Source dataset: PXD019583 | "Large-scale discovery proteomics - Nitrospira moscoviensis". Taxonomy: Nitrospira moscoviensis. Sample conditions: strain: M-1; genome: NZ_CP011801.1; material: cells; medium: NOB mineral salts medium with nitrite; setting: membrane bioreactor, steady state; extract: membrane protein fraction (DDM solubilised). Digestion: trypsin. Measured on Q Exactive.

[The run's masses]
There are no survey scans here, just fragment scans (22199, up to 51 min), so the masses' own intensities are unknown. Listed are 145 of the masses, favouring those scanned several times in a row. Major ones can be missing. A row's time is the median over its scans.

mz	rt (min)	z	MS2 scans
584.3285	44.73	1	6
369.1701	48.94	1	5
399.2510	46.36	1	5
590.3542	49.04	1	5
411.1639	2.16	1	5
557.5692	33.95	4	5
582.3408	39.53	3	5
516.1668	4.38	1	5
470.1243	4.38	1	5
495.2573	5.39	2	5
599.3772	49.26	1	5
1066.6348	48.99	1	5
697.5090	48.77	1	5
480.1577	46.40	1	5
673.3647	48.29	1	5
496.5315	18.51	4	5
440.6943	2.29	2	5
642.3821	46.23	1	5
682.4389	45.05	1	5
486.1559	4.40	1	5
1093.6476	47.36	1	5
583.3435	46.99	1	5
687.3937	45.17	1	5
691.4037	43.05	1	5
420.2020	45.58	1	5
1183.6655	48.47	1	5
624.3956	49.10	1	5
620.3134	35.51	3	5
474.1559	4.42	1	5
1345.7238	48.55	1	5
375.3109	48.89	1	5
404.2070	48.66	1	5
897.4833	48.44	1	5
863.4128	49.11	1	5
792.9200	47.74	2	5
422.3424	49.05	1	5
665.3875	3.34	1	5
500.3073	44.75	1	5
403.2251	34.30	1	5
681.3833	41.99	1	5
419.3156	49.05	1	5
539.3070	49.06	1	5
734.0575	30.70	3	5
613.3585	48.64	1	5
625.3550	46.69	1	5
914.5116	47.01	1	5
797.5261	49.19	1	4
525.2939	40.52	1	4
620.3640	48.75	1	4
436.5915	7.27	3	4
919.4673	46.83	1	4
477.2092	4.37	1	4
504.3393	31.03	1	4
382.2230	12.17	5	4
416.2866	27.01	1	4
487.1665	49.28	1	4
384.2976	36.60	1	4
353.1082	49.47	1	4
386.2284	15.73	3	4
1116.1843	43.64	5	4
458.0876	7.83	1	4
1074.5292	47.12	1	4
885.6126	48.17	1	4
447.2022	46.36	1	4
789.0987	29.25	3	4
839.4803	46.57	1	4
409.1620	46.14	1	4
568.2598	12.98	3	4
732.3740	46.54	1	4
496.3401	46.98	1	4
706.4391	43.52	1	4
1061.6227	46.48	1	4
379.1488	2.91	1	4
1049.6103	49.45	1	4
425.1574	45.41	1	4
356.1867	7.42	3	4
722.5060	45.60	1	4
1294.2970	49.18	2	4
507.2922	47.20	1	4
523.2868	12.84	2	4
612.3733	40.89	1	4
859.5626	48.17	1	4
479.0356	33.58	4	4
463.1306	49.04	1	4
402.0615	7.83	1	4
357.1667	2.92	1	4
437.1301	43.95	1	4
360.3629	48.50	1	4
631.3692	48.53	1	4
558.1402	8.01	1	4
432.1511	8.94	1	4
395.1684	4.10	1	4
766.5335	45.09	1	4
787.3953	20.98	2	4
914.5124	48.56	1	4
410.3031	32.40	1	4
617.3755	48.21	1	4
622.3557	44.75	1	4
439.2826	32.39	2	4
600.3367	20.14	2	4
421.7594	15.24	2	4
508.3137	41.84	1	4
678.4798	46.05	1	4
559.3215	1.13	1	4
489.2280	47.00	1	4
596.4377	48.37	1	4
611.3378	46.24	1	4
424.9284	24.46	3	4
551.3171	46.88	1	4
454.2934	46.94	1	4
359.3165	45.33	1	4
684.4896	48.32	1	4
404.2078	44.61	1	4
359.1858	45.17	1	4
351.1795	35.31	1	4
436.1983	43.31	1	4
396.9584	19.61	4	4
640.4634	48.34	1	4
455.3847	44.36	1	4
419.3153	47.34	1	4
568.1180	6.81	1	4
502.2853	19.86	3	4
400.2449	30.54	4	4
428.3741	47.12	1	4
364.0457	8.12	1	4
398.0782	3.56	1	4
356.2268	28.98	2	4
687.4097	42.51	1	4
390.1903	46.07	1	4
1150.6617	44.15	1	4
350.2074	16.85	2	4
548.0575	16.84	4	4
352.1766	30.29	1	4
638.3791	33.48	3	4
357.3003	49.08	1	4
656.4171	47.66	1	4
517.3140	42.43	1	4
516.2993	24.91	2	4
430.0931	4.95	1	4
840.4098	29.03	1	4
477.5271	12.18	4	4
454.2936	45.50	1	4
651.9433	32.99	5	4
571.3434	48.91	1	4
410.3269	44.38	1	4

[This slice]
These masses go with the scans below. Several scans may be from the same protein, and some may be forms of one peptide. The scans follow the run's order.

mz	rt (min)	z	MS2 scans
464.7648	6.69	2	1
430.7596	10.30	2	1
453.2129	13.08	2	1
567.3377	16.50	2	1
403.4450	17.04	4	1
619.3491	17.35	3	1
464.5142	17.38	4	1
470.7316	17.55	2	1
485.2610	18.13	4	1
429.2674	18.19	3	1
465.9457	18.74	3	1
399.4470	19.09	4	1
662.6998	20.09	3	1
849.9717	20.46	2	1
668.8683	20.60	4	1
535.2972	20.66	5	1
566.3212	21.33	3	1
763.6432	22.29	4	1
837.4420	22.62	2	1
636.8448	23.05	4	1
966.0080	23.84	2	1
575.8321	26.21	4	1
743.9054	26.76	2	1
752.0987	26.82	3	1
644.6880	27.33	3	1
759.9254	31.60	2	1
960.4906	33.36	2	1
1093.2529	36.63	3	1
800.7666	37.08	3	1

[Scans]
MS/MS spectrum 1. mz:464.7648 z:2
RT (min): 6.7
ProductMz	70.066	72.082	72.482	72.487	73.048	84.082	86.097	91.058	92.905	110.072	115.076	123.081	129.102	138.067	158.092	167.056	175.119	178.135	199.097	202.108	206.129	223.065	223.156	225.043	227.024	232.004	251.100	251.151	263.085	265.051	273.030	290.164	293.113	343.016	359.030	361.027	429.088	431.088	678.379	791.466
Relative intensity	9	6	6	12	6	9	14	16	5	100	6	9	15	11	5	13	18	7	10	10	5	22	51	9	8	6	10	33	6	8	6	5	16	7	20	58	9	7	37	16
Best hit: HLSTITTR, probability 0.90
Assignments: 110.072: imm(H); 223.156: a2; 678.379: y6; 251.151: b2; 175.119: y1; 791.466: y7; 86.097: imm(L/I); 158.092: y1-NH3

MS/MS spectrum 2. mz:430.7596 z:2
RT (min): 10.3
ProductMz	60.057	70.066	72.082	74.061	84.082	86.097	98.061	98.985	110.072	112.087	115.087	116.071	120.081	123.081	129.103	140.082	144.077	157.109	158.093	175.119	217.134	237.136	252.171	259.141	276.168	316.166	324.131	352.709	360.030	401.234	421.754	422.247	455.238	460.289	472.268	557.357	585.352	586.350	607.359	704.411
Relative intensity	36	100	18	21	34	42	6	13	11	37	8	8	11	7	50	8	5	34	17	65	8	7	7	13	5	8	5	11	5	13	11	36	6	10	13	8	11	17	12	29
Best hit: RPFAITR, probability 0.99
Assignments: 70.066: imm(P); 175.119: y1; 86.097: imm(L/I); 112.087: imm(R-NH3); 422.247: prec-NH3++; 157.109: y1-H2O; 704.411: y6; 74.061: imm(T); 158.093: y1-NH3; 401.234: b3; 472.268: b4; 259.141: y2-NH3; 607.359: y5; 421.754: prec-H2O++; 352.709: y6++; 585.352: b5; 120.081: imm(F); 460.289: y4; 316.166: int PFA; 557.357: a5; 237.136: b2-NH3; 455.238: b4-NH3; 276.168: y2

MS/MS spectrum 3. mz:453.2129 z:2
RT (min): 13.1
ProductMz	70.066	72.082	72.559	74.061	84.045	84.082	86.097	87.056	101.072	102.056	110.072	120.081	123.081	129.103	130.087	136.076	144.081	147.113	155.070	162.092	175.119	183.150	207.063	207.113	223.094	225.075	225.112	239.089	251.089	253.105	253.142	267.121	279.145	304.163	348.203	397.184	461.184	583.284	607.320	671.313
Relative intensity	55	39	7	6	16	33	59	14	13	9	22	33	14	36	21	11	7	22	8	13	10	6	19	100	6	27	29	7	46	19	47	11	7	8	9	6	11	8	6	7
Best hit: SFPIHSM(ox)A, probability 0.90
Assignments: 207.113: a2; 86.097: imm(L/I); 70.066: imm(P); 120.081: imm(F); 110.072: imm(H); 461.184: y4; 348.203: int PIH; 304.163: a3; 671.313: y6; 397.184: y4-CH4SO; 607.320: y6-CH4SO

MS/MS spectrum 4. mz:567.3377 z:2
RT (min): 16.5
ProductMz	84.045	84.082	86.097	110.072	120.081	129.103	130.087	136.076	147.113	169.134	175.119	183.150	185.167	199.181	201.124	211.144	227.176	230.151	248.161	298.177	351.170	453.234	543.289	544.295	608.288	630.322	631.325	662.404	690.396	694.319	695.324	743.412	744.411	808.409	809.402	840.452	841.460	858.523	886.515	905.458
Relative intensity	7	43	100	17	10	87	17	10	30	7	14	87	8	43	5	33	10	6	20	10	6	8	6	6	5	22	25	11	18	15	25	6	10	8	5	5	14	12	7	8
Best hit: YRISGIPVTK, probability 0.90
Assignments: 86.097: imm(L/I); 129.103: y1-H2O; 84.082: imm(K-NH3); 147.113: y1; 248.161: y2; 690.396: b6; 130.087: y1-NH3; 858.523: a8; 298.177: int PVT; 136.076: imm(Y); 886.515: b8; 230.151: y2-H2O

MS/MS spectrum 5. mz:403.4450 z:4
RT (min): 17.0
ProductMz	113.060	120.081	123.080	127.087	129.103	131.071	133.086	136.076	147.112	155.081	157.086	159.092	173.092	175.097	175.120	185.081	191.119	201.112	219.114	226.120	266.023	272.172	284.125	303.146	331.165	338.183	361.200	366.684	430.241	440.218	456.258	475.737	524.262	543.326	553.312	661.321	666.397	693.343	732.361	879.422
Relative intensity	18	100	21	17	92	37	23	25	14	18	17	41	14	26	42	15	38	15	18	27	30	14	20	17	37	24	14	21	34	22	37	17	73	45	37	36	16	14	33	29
Best hit: M(ox)AEANKAFAHYRW, probability 0.99
Assignments: 120.081: imm(F); 524.262: y3; 159.092: imm(W); 331.165: y4++; 661.321: y4; 732.361: y5; 879.422: y6; 136.076: imm(Y); 440.218: y6++; 366.684: y5++; 284.125: b3-CH4SO; 155.081: b2-CH4SO; 475.737: y7++; 361.200: y2

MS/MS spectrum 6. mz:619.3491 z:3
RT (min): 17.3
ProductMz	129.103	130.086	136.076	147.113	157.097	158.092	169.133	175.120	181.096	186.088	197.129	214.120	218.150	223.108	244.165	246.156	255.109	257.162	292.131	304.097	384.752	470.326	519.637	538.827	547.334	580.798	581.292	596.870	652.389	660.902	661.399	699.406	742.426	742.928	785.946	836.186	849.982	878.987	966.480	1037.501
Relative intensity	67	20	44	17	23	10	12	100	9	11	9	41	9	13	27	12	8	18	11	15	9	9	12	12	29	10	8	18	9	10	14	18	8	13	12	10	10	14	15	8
Best hit: VGGASYQVPVEIRPARR as its M+1 isotope, probability 0.99
Assignments: 175.120: y1; 129.103: a2; 136.076: imm(Y); 214.120: b3; 547.334: y9++; 157.097: b2; 596.870: y10++; 661.399: y11++ 13C; 742.928: y12++ 13C; 169.133: int VP-CO; 538.827: y9-NH3++; 785.946: y13++; 186.088: int GGA; 292.131: int YQ; 158.092: y1-NH3; 660.902: y11++; 849.982: y15++; 384.752: y6++; 197.129: int VP; 652.389: y11-NH3++; 742.426: y12++

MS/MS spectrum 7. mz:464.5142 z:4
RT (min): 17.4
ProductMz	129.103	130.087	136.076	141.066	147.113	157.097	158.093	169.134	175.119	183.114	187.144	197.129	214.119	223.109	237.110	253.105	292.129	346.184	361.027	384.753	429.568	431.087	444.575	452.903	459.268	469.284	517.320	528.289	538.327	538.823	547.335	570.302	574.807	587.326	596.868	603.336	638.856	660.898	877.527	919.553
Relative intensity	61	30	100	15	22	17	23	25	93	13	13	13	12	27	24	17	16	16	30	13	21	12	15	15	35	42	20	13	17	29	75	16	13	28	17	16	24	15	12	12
Best hit: VGGASYQVPVEIRPARR, probability 0.90
Assignments: 136.076: imm(Y); 175.119: y1; 547.335: y9++; 129.103: a2; 538.823: y9-NH3++; 169.134: int VP-CO; 158.093: y1-NH3; 157.097: b2; 596.868: y10++; 538.327: y9-H2O++; 292.129: int YQ; 660.898: y11++; 384.753: y6++; 197.129: int VP; 214.119: b3

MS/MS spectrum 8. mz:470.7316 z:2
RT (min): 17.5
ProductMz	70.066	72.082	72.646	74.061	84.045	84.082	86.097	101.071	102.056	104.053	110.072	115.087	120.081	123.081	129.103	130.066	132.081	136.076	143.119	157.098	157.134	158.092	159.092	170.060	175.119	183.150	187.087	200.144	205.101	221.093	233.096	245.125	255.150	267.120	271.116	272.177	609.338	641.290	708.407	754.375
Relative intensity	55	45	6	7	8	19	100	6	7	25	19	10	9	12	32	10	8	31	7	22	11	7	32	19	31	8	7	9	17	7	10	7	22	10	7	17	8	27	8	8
Best hit: WLSEYSR, probability 0.98
Assignments: 86.097: imm(L/I); 159.092: imm(W); 175.119: y1; 136.076: imm(Y); 641.290: y5; 272.177: a2; 84.045: imm(E-H2O); 754.375: y6; 158.092: y1-NH3; 102.056: imm(E); 245.125: y2-NH3

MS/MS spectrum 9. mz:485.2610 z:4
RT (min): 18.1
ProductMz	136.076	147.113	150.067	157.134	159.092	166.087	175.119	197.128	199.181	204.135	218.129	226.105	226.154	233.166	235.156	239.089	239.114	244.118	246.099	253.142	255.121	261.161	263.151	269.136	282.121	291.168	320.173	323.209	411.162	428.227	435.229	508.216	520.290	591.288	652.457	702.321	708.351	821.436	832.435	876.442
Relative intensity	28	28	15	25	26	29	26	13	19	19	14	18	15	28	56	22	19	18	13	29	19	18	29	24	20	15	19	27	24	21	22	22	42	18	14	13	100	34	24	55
Best hit: GSHEPPKFIILQYHGSK, probability 0.99
Assignments: 147.113: y1; 136.076: imm(Y); 323.209: int PPK; 832.435: y7; 411.162: b4; 508.216: b5; 428.227: y4; 282.121: b3; 591.288: y5; 291.168: y3; 702.321: y6-NH3

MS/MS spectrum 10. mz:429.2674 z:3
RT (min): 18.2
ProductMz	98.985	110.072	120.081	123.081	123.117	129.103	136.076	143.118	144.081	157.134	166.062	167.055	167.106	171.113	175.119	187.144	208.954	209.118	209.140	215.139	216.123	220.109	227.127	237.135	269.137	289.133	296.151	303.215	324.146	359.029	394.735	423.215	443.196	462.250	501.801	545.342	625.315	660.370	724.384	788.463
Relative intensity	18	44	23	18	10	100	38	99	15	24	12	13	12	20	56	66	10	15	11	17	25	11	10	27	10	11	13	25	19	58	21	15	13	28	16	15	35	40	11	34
Best hit: GLITIKDIEKR, probability 0.99
Assignments: 143.118: a2; 175.119: y1; 660.370: y5; 788.463: y6; 303.215: y2; 394.735: y6++; 171.113: b2; 501.801: y8++; 545.342: y4
Likely interfering peptide: VHWHVYGVMR (3+, m/z 428.55): 237.135: b2; 423.215: b3; 462.250: y4; 625.315: y5; 724.384: y6

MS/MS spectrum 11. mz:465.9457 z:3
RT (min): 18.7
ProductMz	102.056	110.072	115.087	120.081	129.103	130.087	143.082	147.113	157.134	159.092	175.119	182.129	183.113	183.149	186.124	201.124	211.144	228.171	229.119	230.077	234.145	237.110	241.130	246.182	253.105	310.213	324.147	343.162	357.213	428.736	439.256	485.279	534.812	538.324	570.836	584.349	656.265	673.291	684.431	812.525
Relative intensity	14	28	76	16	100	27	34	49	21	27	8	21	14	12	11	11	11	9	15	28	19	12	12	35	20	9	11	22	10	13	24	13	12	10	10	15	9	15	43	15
Best hit: AAIDNVKPIVEVK, probability 0.99
Assignments: 129.103: y1-H2O; 115.087: a2; 147.113: y1; 684.431: y6; 246.182: y2; 143.082: b2; 130.087: y1-NH3; 439.256: int PIVE; 343.162: int IDN; 812.525: y7; 102.056: imm(E); 570.836: y10++; 357.213: y3-H2O; 538.324: int PIVEV; 228.171: a3; 310.213: int PIV

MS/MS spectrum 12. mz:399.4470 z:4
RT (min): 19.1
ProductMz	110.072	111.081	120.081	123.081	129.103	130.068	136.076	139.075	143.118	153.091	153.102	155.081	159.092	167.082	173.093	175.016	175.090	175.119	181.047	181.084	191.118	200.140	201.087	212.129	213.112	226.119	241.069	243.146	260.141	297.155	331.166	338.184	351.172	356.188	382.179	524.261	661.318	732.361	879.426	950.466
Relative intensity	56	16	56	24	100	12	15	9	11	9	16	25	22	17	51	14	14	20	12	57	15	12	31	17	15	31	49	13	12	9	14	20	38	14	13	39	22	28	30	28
Relative to scan 5, the neutral mass is about 15.99 Da lighter. The peaks in common include scan 5's y3, y4, y4++, y5 and y6.
Best hit: MAEANKAFAHYRW, probability 0.90
Assignments: 110.072: imm(H); 120.081: imm(F); 524.261: y3; 879.426: y6; 732.361: y5; 950.466: y7; 661.318: y4; 159.092: imm(W); 136.076: imm(Y); 175.090: a2; 331.166: y4++

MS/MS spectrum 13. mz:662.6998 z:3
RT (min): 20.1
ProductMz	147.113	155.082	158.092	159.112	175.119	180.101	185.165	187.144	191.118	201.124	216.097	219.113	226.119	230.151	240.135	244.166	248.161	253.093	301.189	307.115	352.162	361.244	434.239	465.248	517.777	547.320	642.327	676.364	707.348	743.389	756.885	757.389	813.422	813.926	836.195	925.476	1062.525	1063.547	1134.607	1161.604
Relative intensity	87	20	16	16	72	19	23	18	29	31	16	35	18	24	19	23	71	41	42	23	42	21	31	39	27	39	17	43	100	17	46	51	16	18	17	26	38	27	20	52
Best hit: (pyro)-QTVAGLRESHVHDVIITK, probability 0.90
Assignments: 707.348: b13++; 147.113: y1; 248.161: y2; 1161.604: b11; 757.389: b14++ 13C; 756.885: b14++; 352.162: int VHD; 465.248: int HDVI; 1062.525: b10; 925.476: b9; 230.151: y2-H2O; 361.244: y3; 813.926: b15++ 13C; 813.422: b15++

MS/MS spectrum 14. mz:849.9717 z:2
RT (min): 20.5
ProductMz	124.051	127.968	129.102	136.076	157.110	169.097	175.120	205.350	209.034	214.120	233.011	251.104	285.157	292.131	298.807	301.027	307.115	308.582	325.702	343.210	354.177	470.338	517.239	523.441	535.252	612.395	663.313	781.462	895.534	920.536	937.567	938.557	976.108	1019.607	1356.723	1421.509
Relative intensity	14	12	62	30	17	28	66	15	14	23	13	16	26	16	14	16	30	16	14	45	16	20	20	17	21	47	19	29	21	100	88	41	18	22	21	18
Best hit: VGGASYQVPVEIRPAR, probability 0.99
Assignments: 920.536: y8-NH3; 937.567: y8; 175.120: y1; 129.102: a2; 612.395: y5; 343.210: y3; 136.076: imm(Y); 169.097: int PA; 285.157: b4; 214.120: b3; 1019.607: y9-NH3; 1356.723: b13; 535.252: b6; 517.239: b6-H2O; 663.313: b7; 157.110: y1-H2O; 292.131: int YQ; 354.177: b5-H2O; 251.104: int SY

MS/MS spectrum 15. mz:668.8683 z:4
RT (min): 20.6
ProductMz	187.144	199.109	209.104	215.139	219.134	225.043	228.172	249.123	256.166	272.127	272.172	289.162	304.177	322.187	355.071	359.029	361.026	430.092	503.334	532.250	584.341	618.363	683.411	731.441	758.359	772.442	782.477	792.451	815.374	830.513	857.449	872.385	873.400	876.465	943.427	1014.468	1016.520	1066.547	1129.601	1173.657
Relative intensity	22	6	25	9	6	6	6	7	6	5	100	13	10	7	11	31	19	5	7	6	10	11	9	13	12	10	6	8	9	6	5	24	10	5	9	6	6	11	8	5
Best hit: KAGVDLVVVDTAHGHSQQVLDTVKR, probability 0.90
Assignments: 731.441: y6; 618.363: y5; 584.341: b6; 683.411: b7; 503.334: y4; 830.513: y7; 782.477: b8; 1173.657: y10

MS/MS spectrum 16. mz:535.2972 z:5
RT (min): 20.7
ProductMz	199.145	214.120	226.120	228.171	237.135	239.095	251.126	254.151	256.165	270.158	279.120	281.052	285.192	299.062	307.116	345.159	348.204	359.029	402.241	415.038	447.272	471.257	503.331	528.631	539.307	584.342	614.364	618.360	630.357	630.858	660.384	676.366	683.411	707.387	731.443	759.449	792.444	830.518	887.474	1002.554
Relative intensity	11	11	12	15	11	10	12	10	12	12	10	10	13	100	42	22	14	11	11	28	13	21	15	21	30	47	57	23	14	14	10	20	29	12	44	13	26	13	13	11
The same neutral mass as scan 15, in a different charge state and at about the same time. Shared peaks include that scan's b6, b7, y4, y5, y6 and y7.
Best hit: KAGVDLVVVDTAHGHSQQVLDTVKR, probability 0.90
Assignments: 584.342: b6; 731.443: y6; 683.411: b7; 618.360: y5; 471.257: b5; 503.331: y4; 830.518: y7

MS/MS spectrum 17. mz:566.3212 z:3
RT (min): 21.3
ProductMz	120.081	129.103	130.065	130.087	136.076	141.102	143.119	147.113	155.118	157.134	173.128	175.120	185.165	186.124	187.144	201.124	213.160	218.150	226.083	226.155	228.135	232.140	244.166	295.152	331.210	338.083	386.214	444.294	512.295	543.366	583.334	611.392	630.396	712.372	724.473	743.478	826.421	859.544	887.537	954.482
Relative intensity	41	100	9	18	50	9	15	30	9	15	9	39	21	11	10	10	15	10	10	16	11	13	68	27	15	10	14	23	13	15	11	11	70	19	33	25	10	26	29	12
Best hit: QRVQAENQLSVLVGR, probability 0.99
Assignments: 630.396: y6; 175.120: y1; 743.478: y7; 444.294: y4; 712.372: b6; 331.210: y3; 543.366: y5; 232.140: y2; 512.295: b4; 954.482: b8; 583.334: b5; 826.421: b7

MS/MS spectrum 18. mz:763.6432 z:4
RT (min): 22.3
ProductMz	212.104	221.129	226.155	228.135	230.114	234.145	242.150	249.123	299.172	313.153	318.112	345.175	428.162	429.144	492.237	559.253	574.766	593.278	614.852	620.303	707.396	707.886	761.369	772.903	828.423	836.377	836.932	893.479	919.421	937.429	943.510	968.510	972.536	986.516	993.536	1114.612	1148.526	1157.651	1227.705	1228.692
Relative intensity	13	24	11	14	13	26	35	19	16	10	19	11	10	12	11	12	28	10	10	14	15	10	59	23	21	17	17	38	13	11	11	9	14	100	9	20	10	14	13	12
Best hit: unidentified

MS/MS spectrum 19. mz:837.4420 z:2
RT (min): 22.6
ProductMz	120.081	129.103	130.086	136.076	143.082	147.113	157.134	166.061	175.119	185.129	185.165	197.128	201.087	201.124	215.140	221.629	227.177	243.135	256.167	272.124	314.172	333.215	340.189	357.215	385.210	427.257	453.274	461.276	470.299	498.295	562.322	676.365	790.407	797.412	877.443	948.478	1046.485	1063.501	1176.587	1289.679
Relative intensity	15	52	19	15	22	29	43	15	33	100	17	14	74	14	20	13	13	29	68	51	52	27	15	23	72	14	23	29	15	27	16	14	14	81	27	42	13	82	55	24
Best hit: LAAELLDASNNTGASVK, probability 0.99
Assignments: 185.129: b2; 1063.501: y11; 201.087: int AE; 385.210: b4; 256.167: b3; 1176.587: y12; 314.172: int AEL; 129.103: y1-H2O; 272.124: int AAE; 157.134: a2; 948.478: y10; 147.113: y1; 461.276: y5; 243.135: int EL; 498.295: b5; 333.215: y3; 877.443: y9; 1289.679: y13; 357.215: a4; 143.082: int AA; 215.140: int EL-CO; 130.086: y1-NH3; 562.322: y6; 470.299: a5; 676.365: y7; 790.407: y8; 427.257: int AELL; 227.177: int LL; 1046.485: y11-NH3

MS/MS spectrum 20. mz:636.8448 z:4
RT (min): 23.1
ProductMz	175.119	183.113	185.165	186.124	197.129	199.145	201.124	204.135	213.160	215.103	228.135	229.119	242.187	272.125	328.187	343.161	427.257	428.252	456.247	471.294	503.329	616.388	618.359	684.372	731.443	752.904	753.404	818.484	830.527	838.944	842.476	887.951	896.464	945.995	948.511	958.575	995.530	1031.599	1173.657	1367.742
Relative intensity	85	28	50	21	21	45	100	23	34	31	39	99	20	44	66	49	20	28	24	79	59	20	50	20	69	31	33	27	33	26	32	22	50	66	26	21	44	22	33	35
Compared with scan 15, the neutral mass is about 128.09 Da lighter. The peaks in common include that scan's y4, y5, y6 and y10. Moved by the same mass: that scan's b6 to 456.247 (b5 here).
Best hit: AGVDLVVVDTAHGHSQQVLDTVKR, probability 0.99
Assignments: 201.124: int TV; 229.119: int DL; 175.119: y1; 731.443: y6; 328.187: int VDL; 945.995: y17++; 503.329: y4; 185.165: int LV-CO; 618.359: y5; 896.464: y16++; 343.161: b4; 199.145: int VV; 272.125: int GVD; 995.530: y18++; 228.135: b3; 1367.742: y12; 213.160: int LV; 1173.657: y10; 753.404: y13++ 13C; 752.904: y13++; 215.103: int VD; 428.252: a5; 183.113: int TV-H2O; 838.944: y15++; 456.247: b5; 887.951: y16-NH3++; 958.575: y8; 427.257: int VDLV; 684.372: y12++

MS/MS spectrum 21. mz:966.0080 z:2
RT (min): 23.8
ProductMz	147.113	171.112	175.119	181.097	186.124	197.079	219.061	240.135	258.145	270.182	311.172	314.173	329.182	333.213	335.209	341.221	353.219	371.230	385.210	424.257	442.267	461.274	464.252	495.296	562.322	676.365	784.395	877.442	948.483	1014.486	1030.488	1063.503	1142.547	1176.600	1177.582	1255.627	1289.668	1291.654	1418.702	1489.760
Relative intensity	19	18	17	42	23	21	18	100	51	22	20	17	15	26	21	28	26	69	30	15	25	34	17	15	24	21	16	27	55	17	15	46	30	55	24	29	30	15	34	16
Against scan 19, the neutral mass is about 257.13 Da heavier. Shared peaks include scan 19's y5, y6, y7, y9, y10, y11, y12 and y13. Shifted by that mass: scan 19's b2 to 442.267 (b4 here).
Best hit: EKLAAELLDASNNTGASVK, probability 0.99
Assignments: 240.135: b2-H2O; 371.230: b3; 1176.600: y12; 948.483: y10; 258.145: b2; 1063.503: y11; 461.274: y5; 1418.702: y14; 1289.668: y13; 385.210: int LAAE; 877.442: y9; 353.219: b3-H2O; 333.213: y3; 442.267: b4; 562.322: y6; 676.365: y7; 147.113: y1; 314.173: int AEL; 1489.760: y15; 495.296: b5-H2O; 424.257: b4-H2O

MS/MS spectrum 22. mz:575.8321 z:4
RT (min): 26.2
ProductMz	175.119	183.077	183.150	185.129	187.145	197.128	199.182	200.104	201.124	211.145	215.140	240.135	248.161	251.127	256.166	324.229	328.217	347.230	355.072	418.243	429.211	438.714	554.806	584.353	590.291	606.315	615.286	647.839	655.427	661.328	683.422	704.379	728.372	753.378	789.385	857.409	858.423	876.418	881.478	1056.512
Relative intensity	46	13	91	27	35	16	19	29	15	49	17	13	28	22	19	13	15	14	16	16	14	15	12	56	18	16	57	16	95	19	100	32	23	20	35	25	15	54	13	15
Best hit: VLRGTGVPIIADGGIKFSGDVTK, probability 0.90
Assignments: 683.422: b7; 655.427: a7; 584.353: b6; 704.379: y14++; 248.161: y2; 753.378: y7; 647.839: y13++; 606.315: y6; 347.230: y3; 881.478: y8; 324.229: int PII; 554.806: y11++
Likely interfering peptide: QRNTDLEAQLAALSGAAGDKDR (4+, m/z 575.80): 175.119: y1; 418.243: y3; 590.291: y5; 615.286: b5; 661.328: y6; 728.372: b6; 789.385: y8; 857.409: b7; 876.418: y9; 1056.512: b9

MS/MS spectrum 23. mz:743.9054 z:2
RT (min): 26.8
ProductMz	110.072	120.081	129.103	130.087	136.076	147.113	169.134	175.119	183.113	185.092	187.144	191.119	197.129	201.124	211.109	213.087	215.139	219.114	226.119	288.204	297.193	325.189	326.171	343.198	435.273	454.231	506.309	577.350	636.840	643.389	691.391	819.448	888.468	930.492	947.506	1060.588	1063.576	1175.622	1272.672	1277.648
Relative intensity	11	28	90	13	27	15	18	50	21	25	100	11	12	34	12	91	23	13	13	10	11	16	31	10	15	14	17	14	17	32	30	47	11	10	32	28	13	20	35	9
Best hit: TIPDLQQNAAFIR, probability 0.99
Assignments: 187.144: a2; 213.087: int PD; 175.119: y1; 819.448: y7; 1272.672: y11; 947.506: y8; 326.171: int IPD; 691.391: y6; 1060.588: y9; 120.081: imm(F); 185.092: int PD-CO; 215.139: b2; 1175.622: y10; 636.840: y11++; 506.309: y4; 435.273: y3; 454.231: int PDLQ; 577.350: y5; 219.114: int AF; 197.129: b2-H2O; 191.119: int AF-CO; 288.204: y2

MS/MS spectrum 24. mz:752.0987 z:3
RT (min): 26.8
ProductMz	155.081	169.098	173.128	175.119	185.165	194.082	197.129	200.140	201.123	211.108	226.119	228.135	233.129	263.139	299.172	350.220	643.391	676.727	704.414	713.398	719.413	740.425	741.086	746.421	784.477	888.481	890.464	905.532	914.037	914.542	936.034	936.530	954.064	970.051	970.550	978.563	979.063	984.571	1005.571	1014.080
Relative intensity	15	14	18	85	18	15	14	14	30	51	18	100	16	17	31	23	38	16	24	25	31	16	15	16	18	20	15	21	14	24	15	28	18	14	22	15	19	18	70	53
Best hit: VQAENQLSVLVGRRPFAITR, probability 0.90
Assignments: 228.135: b2; 175.119: y1; 1005.571: y18-NH3++; 1014.080: y18++; 211.108: b2-NH3; 299.172: b3; 201.123: int LS; 704.414: y6; 914.542: y16++ 13C; 970.550: y17-NH3++ 13C; 905.532: y16-NH3++; 979.063: y17++ 13C; 173.128: int LS-CO; 784.477: y14-NH3++; 746.421: prec-NH3+++; 978.563: y17++; 970.051: y17-NH3++; 200.140: a2; 914.037: y16++

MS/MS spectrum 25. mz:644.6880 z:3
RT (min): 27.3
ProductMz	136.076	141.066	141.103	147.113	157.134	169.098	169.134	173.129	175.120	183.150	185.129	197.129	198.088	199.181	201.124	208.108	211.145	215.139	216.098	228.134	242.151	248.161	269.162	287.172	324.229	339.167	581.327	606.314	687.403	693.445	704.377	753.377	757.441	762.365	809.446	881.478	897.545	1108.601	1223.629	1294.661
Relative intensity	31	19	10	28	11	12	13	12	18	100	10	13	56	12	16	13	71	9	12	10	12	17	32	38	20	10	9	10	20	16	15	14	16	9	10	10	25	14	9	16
Compared with scan 22, this peptide measures about 368.26 Da lighter. The peaks in common include that scan's y2, y6, y7 and y14++. Shifted by that mass: scan 22's b6 to 216.098 (b3 here).
Best hit: GTGVPIIADGGIKFSGDVTK, probability 0.99
Assignments: 198.088: b3-H2O; 147.113: y1; 324.229: int PII; 141.066: b2-H2O; 248.161: y2; 1294.661: y13; 704.377: y14++; 1108.601: y11; 753.377: y7; 216.098: b3; 606.314: y6; 881.478: b10; 809.446: y16++; 228.134: int GGI; 1223.629: y12

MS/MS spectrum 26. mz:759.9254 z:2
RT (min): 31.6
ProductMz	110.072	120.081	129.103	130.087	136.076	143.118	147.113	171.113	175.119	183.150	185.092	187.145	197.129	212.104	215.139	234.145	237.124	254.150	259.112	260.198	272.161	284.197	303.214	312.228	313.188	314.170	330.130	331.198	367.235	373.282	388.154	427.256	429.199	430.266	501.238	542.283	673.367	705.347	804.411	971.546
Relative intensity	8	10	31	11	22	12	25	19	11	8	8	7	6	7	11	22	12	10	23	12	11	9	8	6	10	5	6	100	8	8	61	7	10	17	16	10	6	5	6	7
Best hit: LGLTYDDVVLVPSK, probability 0.99
Assignments: 331.198: y3; 129.103: y1-H2O; 147.113: y1; 136.076: imm(Y); 234.145: y2; 171.113: b2; 430.266: y4; 143.118: a2; 215.139: int LT; 272.161: int GLT; 130.087: y1-NH3; 429.199: int DDVV; 313.188: y3-H2O; 254.150: int GLT-H2O; 284.197: b3; 185.092: int PS; 367.235: b4-H2O; 971.546: y9; 187.145: int LT-CO; 427.256: int DVVL; 312.228: int VVL; 330.130: int DDV; 197.129: int VP; 314.170: y3-NH3

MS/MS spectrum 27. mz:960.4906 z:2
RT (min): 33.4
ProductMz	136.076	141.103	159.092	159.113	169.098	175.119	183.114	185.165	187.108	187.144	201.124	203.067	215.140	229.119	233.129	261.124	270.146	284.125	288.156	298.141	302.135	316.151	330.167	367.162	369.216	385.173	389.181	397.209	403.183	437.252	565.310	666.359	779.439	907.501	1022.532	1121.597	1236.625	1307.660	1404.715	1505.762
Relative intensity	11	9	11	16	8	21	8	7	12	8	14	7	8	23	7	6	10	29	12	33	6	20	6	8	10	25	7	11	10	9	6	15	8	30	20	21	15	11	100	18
Best hit: IDSVTPADVDQITQYVR, probability 0.99
Assignments: 1404.715: y12; 298.141: b3-H2O; 907.501: y7; 284.125: int PAD; 385.173: int TPAD; 229.119: b2; 1121.597: y9; 175.119: y1; 316.151: b3; 1022.532: y8; 1505.762: y13; 159.113: int SV-CO; 666.359: y5; 1236.625: y10; 201.124: a2; 288.156: a3; 187.108: int SV; 397.209: b4-H2O; 136.076: imm(Y); 1307.660: y11; 270.146: int TPA; 369.216: int VTPA; 403.183: int DSVT; 141.103: int PA-CO; 437.252: y3; 215.140: int IT; 779.439: y6; 187.144: int IT-CO; 169.098: int PA; 203.067: int DS; 565.310: y4; 302.135: int DSV

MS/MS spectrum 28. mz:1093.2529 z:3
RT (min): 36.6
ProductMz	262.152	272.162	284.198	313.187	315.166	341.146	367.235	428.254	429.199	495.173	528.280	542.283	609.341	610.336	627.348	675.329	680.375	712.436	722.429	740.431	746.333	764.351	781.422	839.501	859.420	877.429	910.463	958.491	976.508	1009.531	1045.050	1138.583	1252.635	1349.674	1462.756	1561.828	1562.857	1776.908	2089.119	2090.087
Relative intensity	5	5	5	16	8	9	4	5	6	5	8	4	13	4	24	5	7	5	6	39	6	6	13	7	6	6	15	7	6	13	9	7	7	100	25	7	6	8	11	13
Best hit: LGLTYDDVVLVPSKSQVLPNEVETATFVSR as its M+1 isotope, probability 0.99
Assignments: 1349.674: y12; 1462.756: y13; 627.348: int PSKSQV; 313.187: int PSK; 910.463: y8; 1009.531: y9; 609.341: y5; 781.422: y7; 2089.119: y19; 341.146: int PNE; 1045.050: y19++; 1776.908: y16; 315.166: int SQV; 528.280: int PSKSQ; 1252.635: y11; 1138.583: y10; 680.375: y6; 958.491: b9-H2O; 1561.828: y14; 429.199: int DDVV; 877.429: b8; 976.508: b9; 859.420: b8-H2O; 428.254: int SQVL; 262.152: y2; 272.162: int GLT; 284.198: b3; 675.329: y12++; 495.173: int TYDD; 367.235: b4-H2O

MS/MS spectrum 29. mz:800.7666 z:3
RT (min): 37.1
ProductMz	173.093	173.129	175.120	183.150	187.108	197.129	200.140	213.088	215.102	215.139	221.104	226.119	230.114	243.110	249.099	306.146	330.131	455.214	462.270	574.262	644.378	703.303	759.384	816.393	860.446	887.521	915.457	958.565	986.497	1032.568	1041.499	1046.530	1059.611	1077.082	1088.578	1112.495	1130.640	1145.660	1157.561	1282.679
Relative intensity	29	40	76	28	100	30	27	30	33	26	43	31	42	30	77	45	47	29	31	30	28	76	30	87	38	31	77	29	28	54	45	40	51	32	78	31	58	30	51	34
Best hit: (pyro)-QHPDLELVAGNIATAEAAKDLLK, probability 0.99
Assignments: 816.393: b7; 249.099: b2; 915.457: b8; 703.303: b6; 1130.640: y11; 1157.561: b11; 1059.611: y10; 221.104: a2; 887.521: y8; 574.262: b5; 243.110: int AGN; 455.214: int PDLE; 958.565: y9; 986.497: b9

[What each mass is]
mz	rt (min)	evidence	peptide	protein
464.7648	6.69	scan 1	HLSTITTR	7,8-dihydroneopterin aldolase (A0A0K2GA86)
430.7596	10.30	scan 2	RPFAITR	ttgC
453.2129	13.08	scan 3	SFPIHSM(ox)A	Putative nitrate ABC transporter, nitrate binding protein NrtA (A0A0K2GA00)
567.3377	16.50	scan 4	YRISGIPVTK	guaB
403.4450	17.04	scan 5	M(ox)AEANKAFAHYRW	rpsG
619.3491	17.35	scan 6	VGGASYQVPVEIRPARR as its M+1 isotope	rpsG
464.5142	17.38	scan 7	VGGASYQVPVEIRPARR	rpsG
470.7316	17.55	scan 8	WLSEYSR	rpsG
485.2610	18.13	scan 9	GSHEPPKFIILQYHGSK	pepA
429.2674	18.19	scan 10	GLITIKDIEKR	guaB
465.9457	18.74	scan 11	AAIDNVKPIVEVK	rpsG
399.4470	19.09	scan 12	MAEANKAFAHYRW	rpsG
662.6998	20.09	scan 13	(pyro)-QTVAGLRESHVHDVIITK	guaB
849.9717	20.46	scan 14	VGGASYQVPVEIRPAR	rpsG
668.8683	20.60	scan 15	KAGVDLVVVDTAHGHSQQVLDTVKR	guaB
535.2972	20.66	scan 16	KAGVDLVVVDTAHGHSQQVLDTVKR	guaB
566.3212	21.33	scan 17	QRVQAENQLSVLVGR	ttgC
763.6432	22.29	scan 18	not assigned	-
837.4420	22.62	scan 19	LAAELLDASNNTGASVK	rpsG
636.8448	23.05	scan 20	AGVDLVVVDTAHGHSQQVLDTVKR	guaB
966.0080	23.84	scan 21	EKLAAELLDASNNTGASVK	rpsG
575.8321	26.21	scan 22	VLRGTGVPIIADGGIKFSGDVTK	guaB
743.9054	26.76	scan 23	TIPDLQQNAAFIR	guaB
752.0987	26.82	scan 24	VQAENQLSVLVGRRPFAITR	ttgC
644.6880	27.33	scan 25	GTGVPIIADGGIKFSGDVTK	guaB
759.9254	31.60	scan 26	LGLTYDDVVLVPSK	guaB
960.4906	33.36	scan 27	IDSVTPADVDQITQYVR	Putative Cytochrome c (A0A0K2GAE6)
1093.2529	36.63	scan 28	LGLTYDDVVLVPSKSQVLPNEVETATFVSR as its M+1 isotope	guaB
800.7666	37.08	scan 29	(pyro)-QHPDLELVAGNIATAEAAKDLLK	guaB

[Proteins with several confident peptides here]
- Scans 2, 17 and 24: 3 peptides of RND efflux system, outer membrane factor lipoprotein (ttgC, A0A0K2G6B8). These scans cover residues 241-262 of its 478 residues.
- Scans 4, 10, 13, 15, 16, 20, 22, 23, 25, 26, 28 and 29: 11 peptides of Inosine-5'-monophosphate dehydrogenase (guaB, A0A0K2G9X3). These scans cover residues 8-37, 117-126, 193-203, 238-262, 266-288, 326-348 and 448-478 of its 488 residues.
- Scans 5, 6, 7, 8, 11, 12, 14, 19 and 21: 7 peptides of Small ribosomal subunit protein uS7 (rpsG, A0A0K2G9L3). These scans cover residues 64-76, 80-96, 103-109, 118-136 and 144-156 of its 156 residues.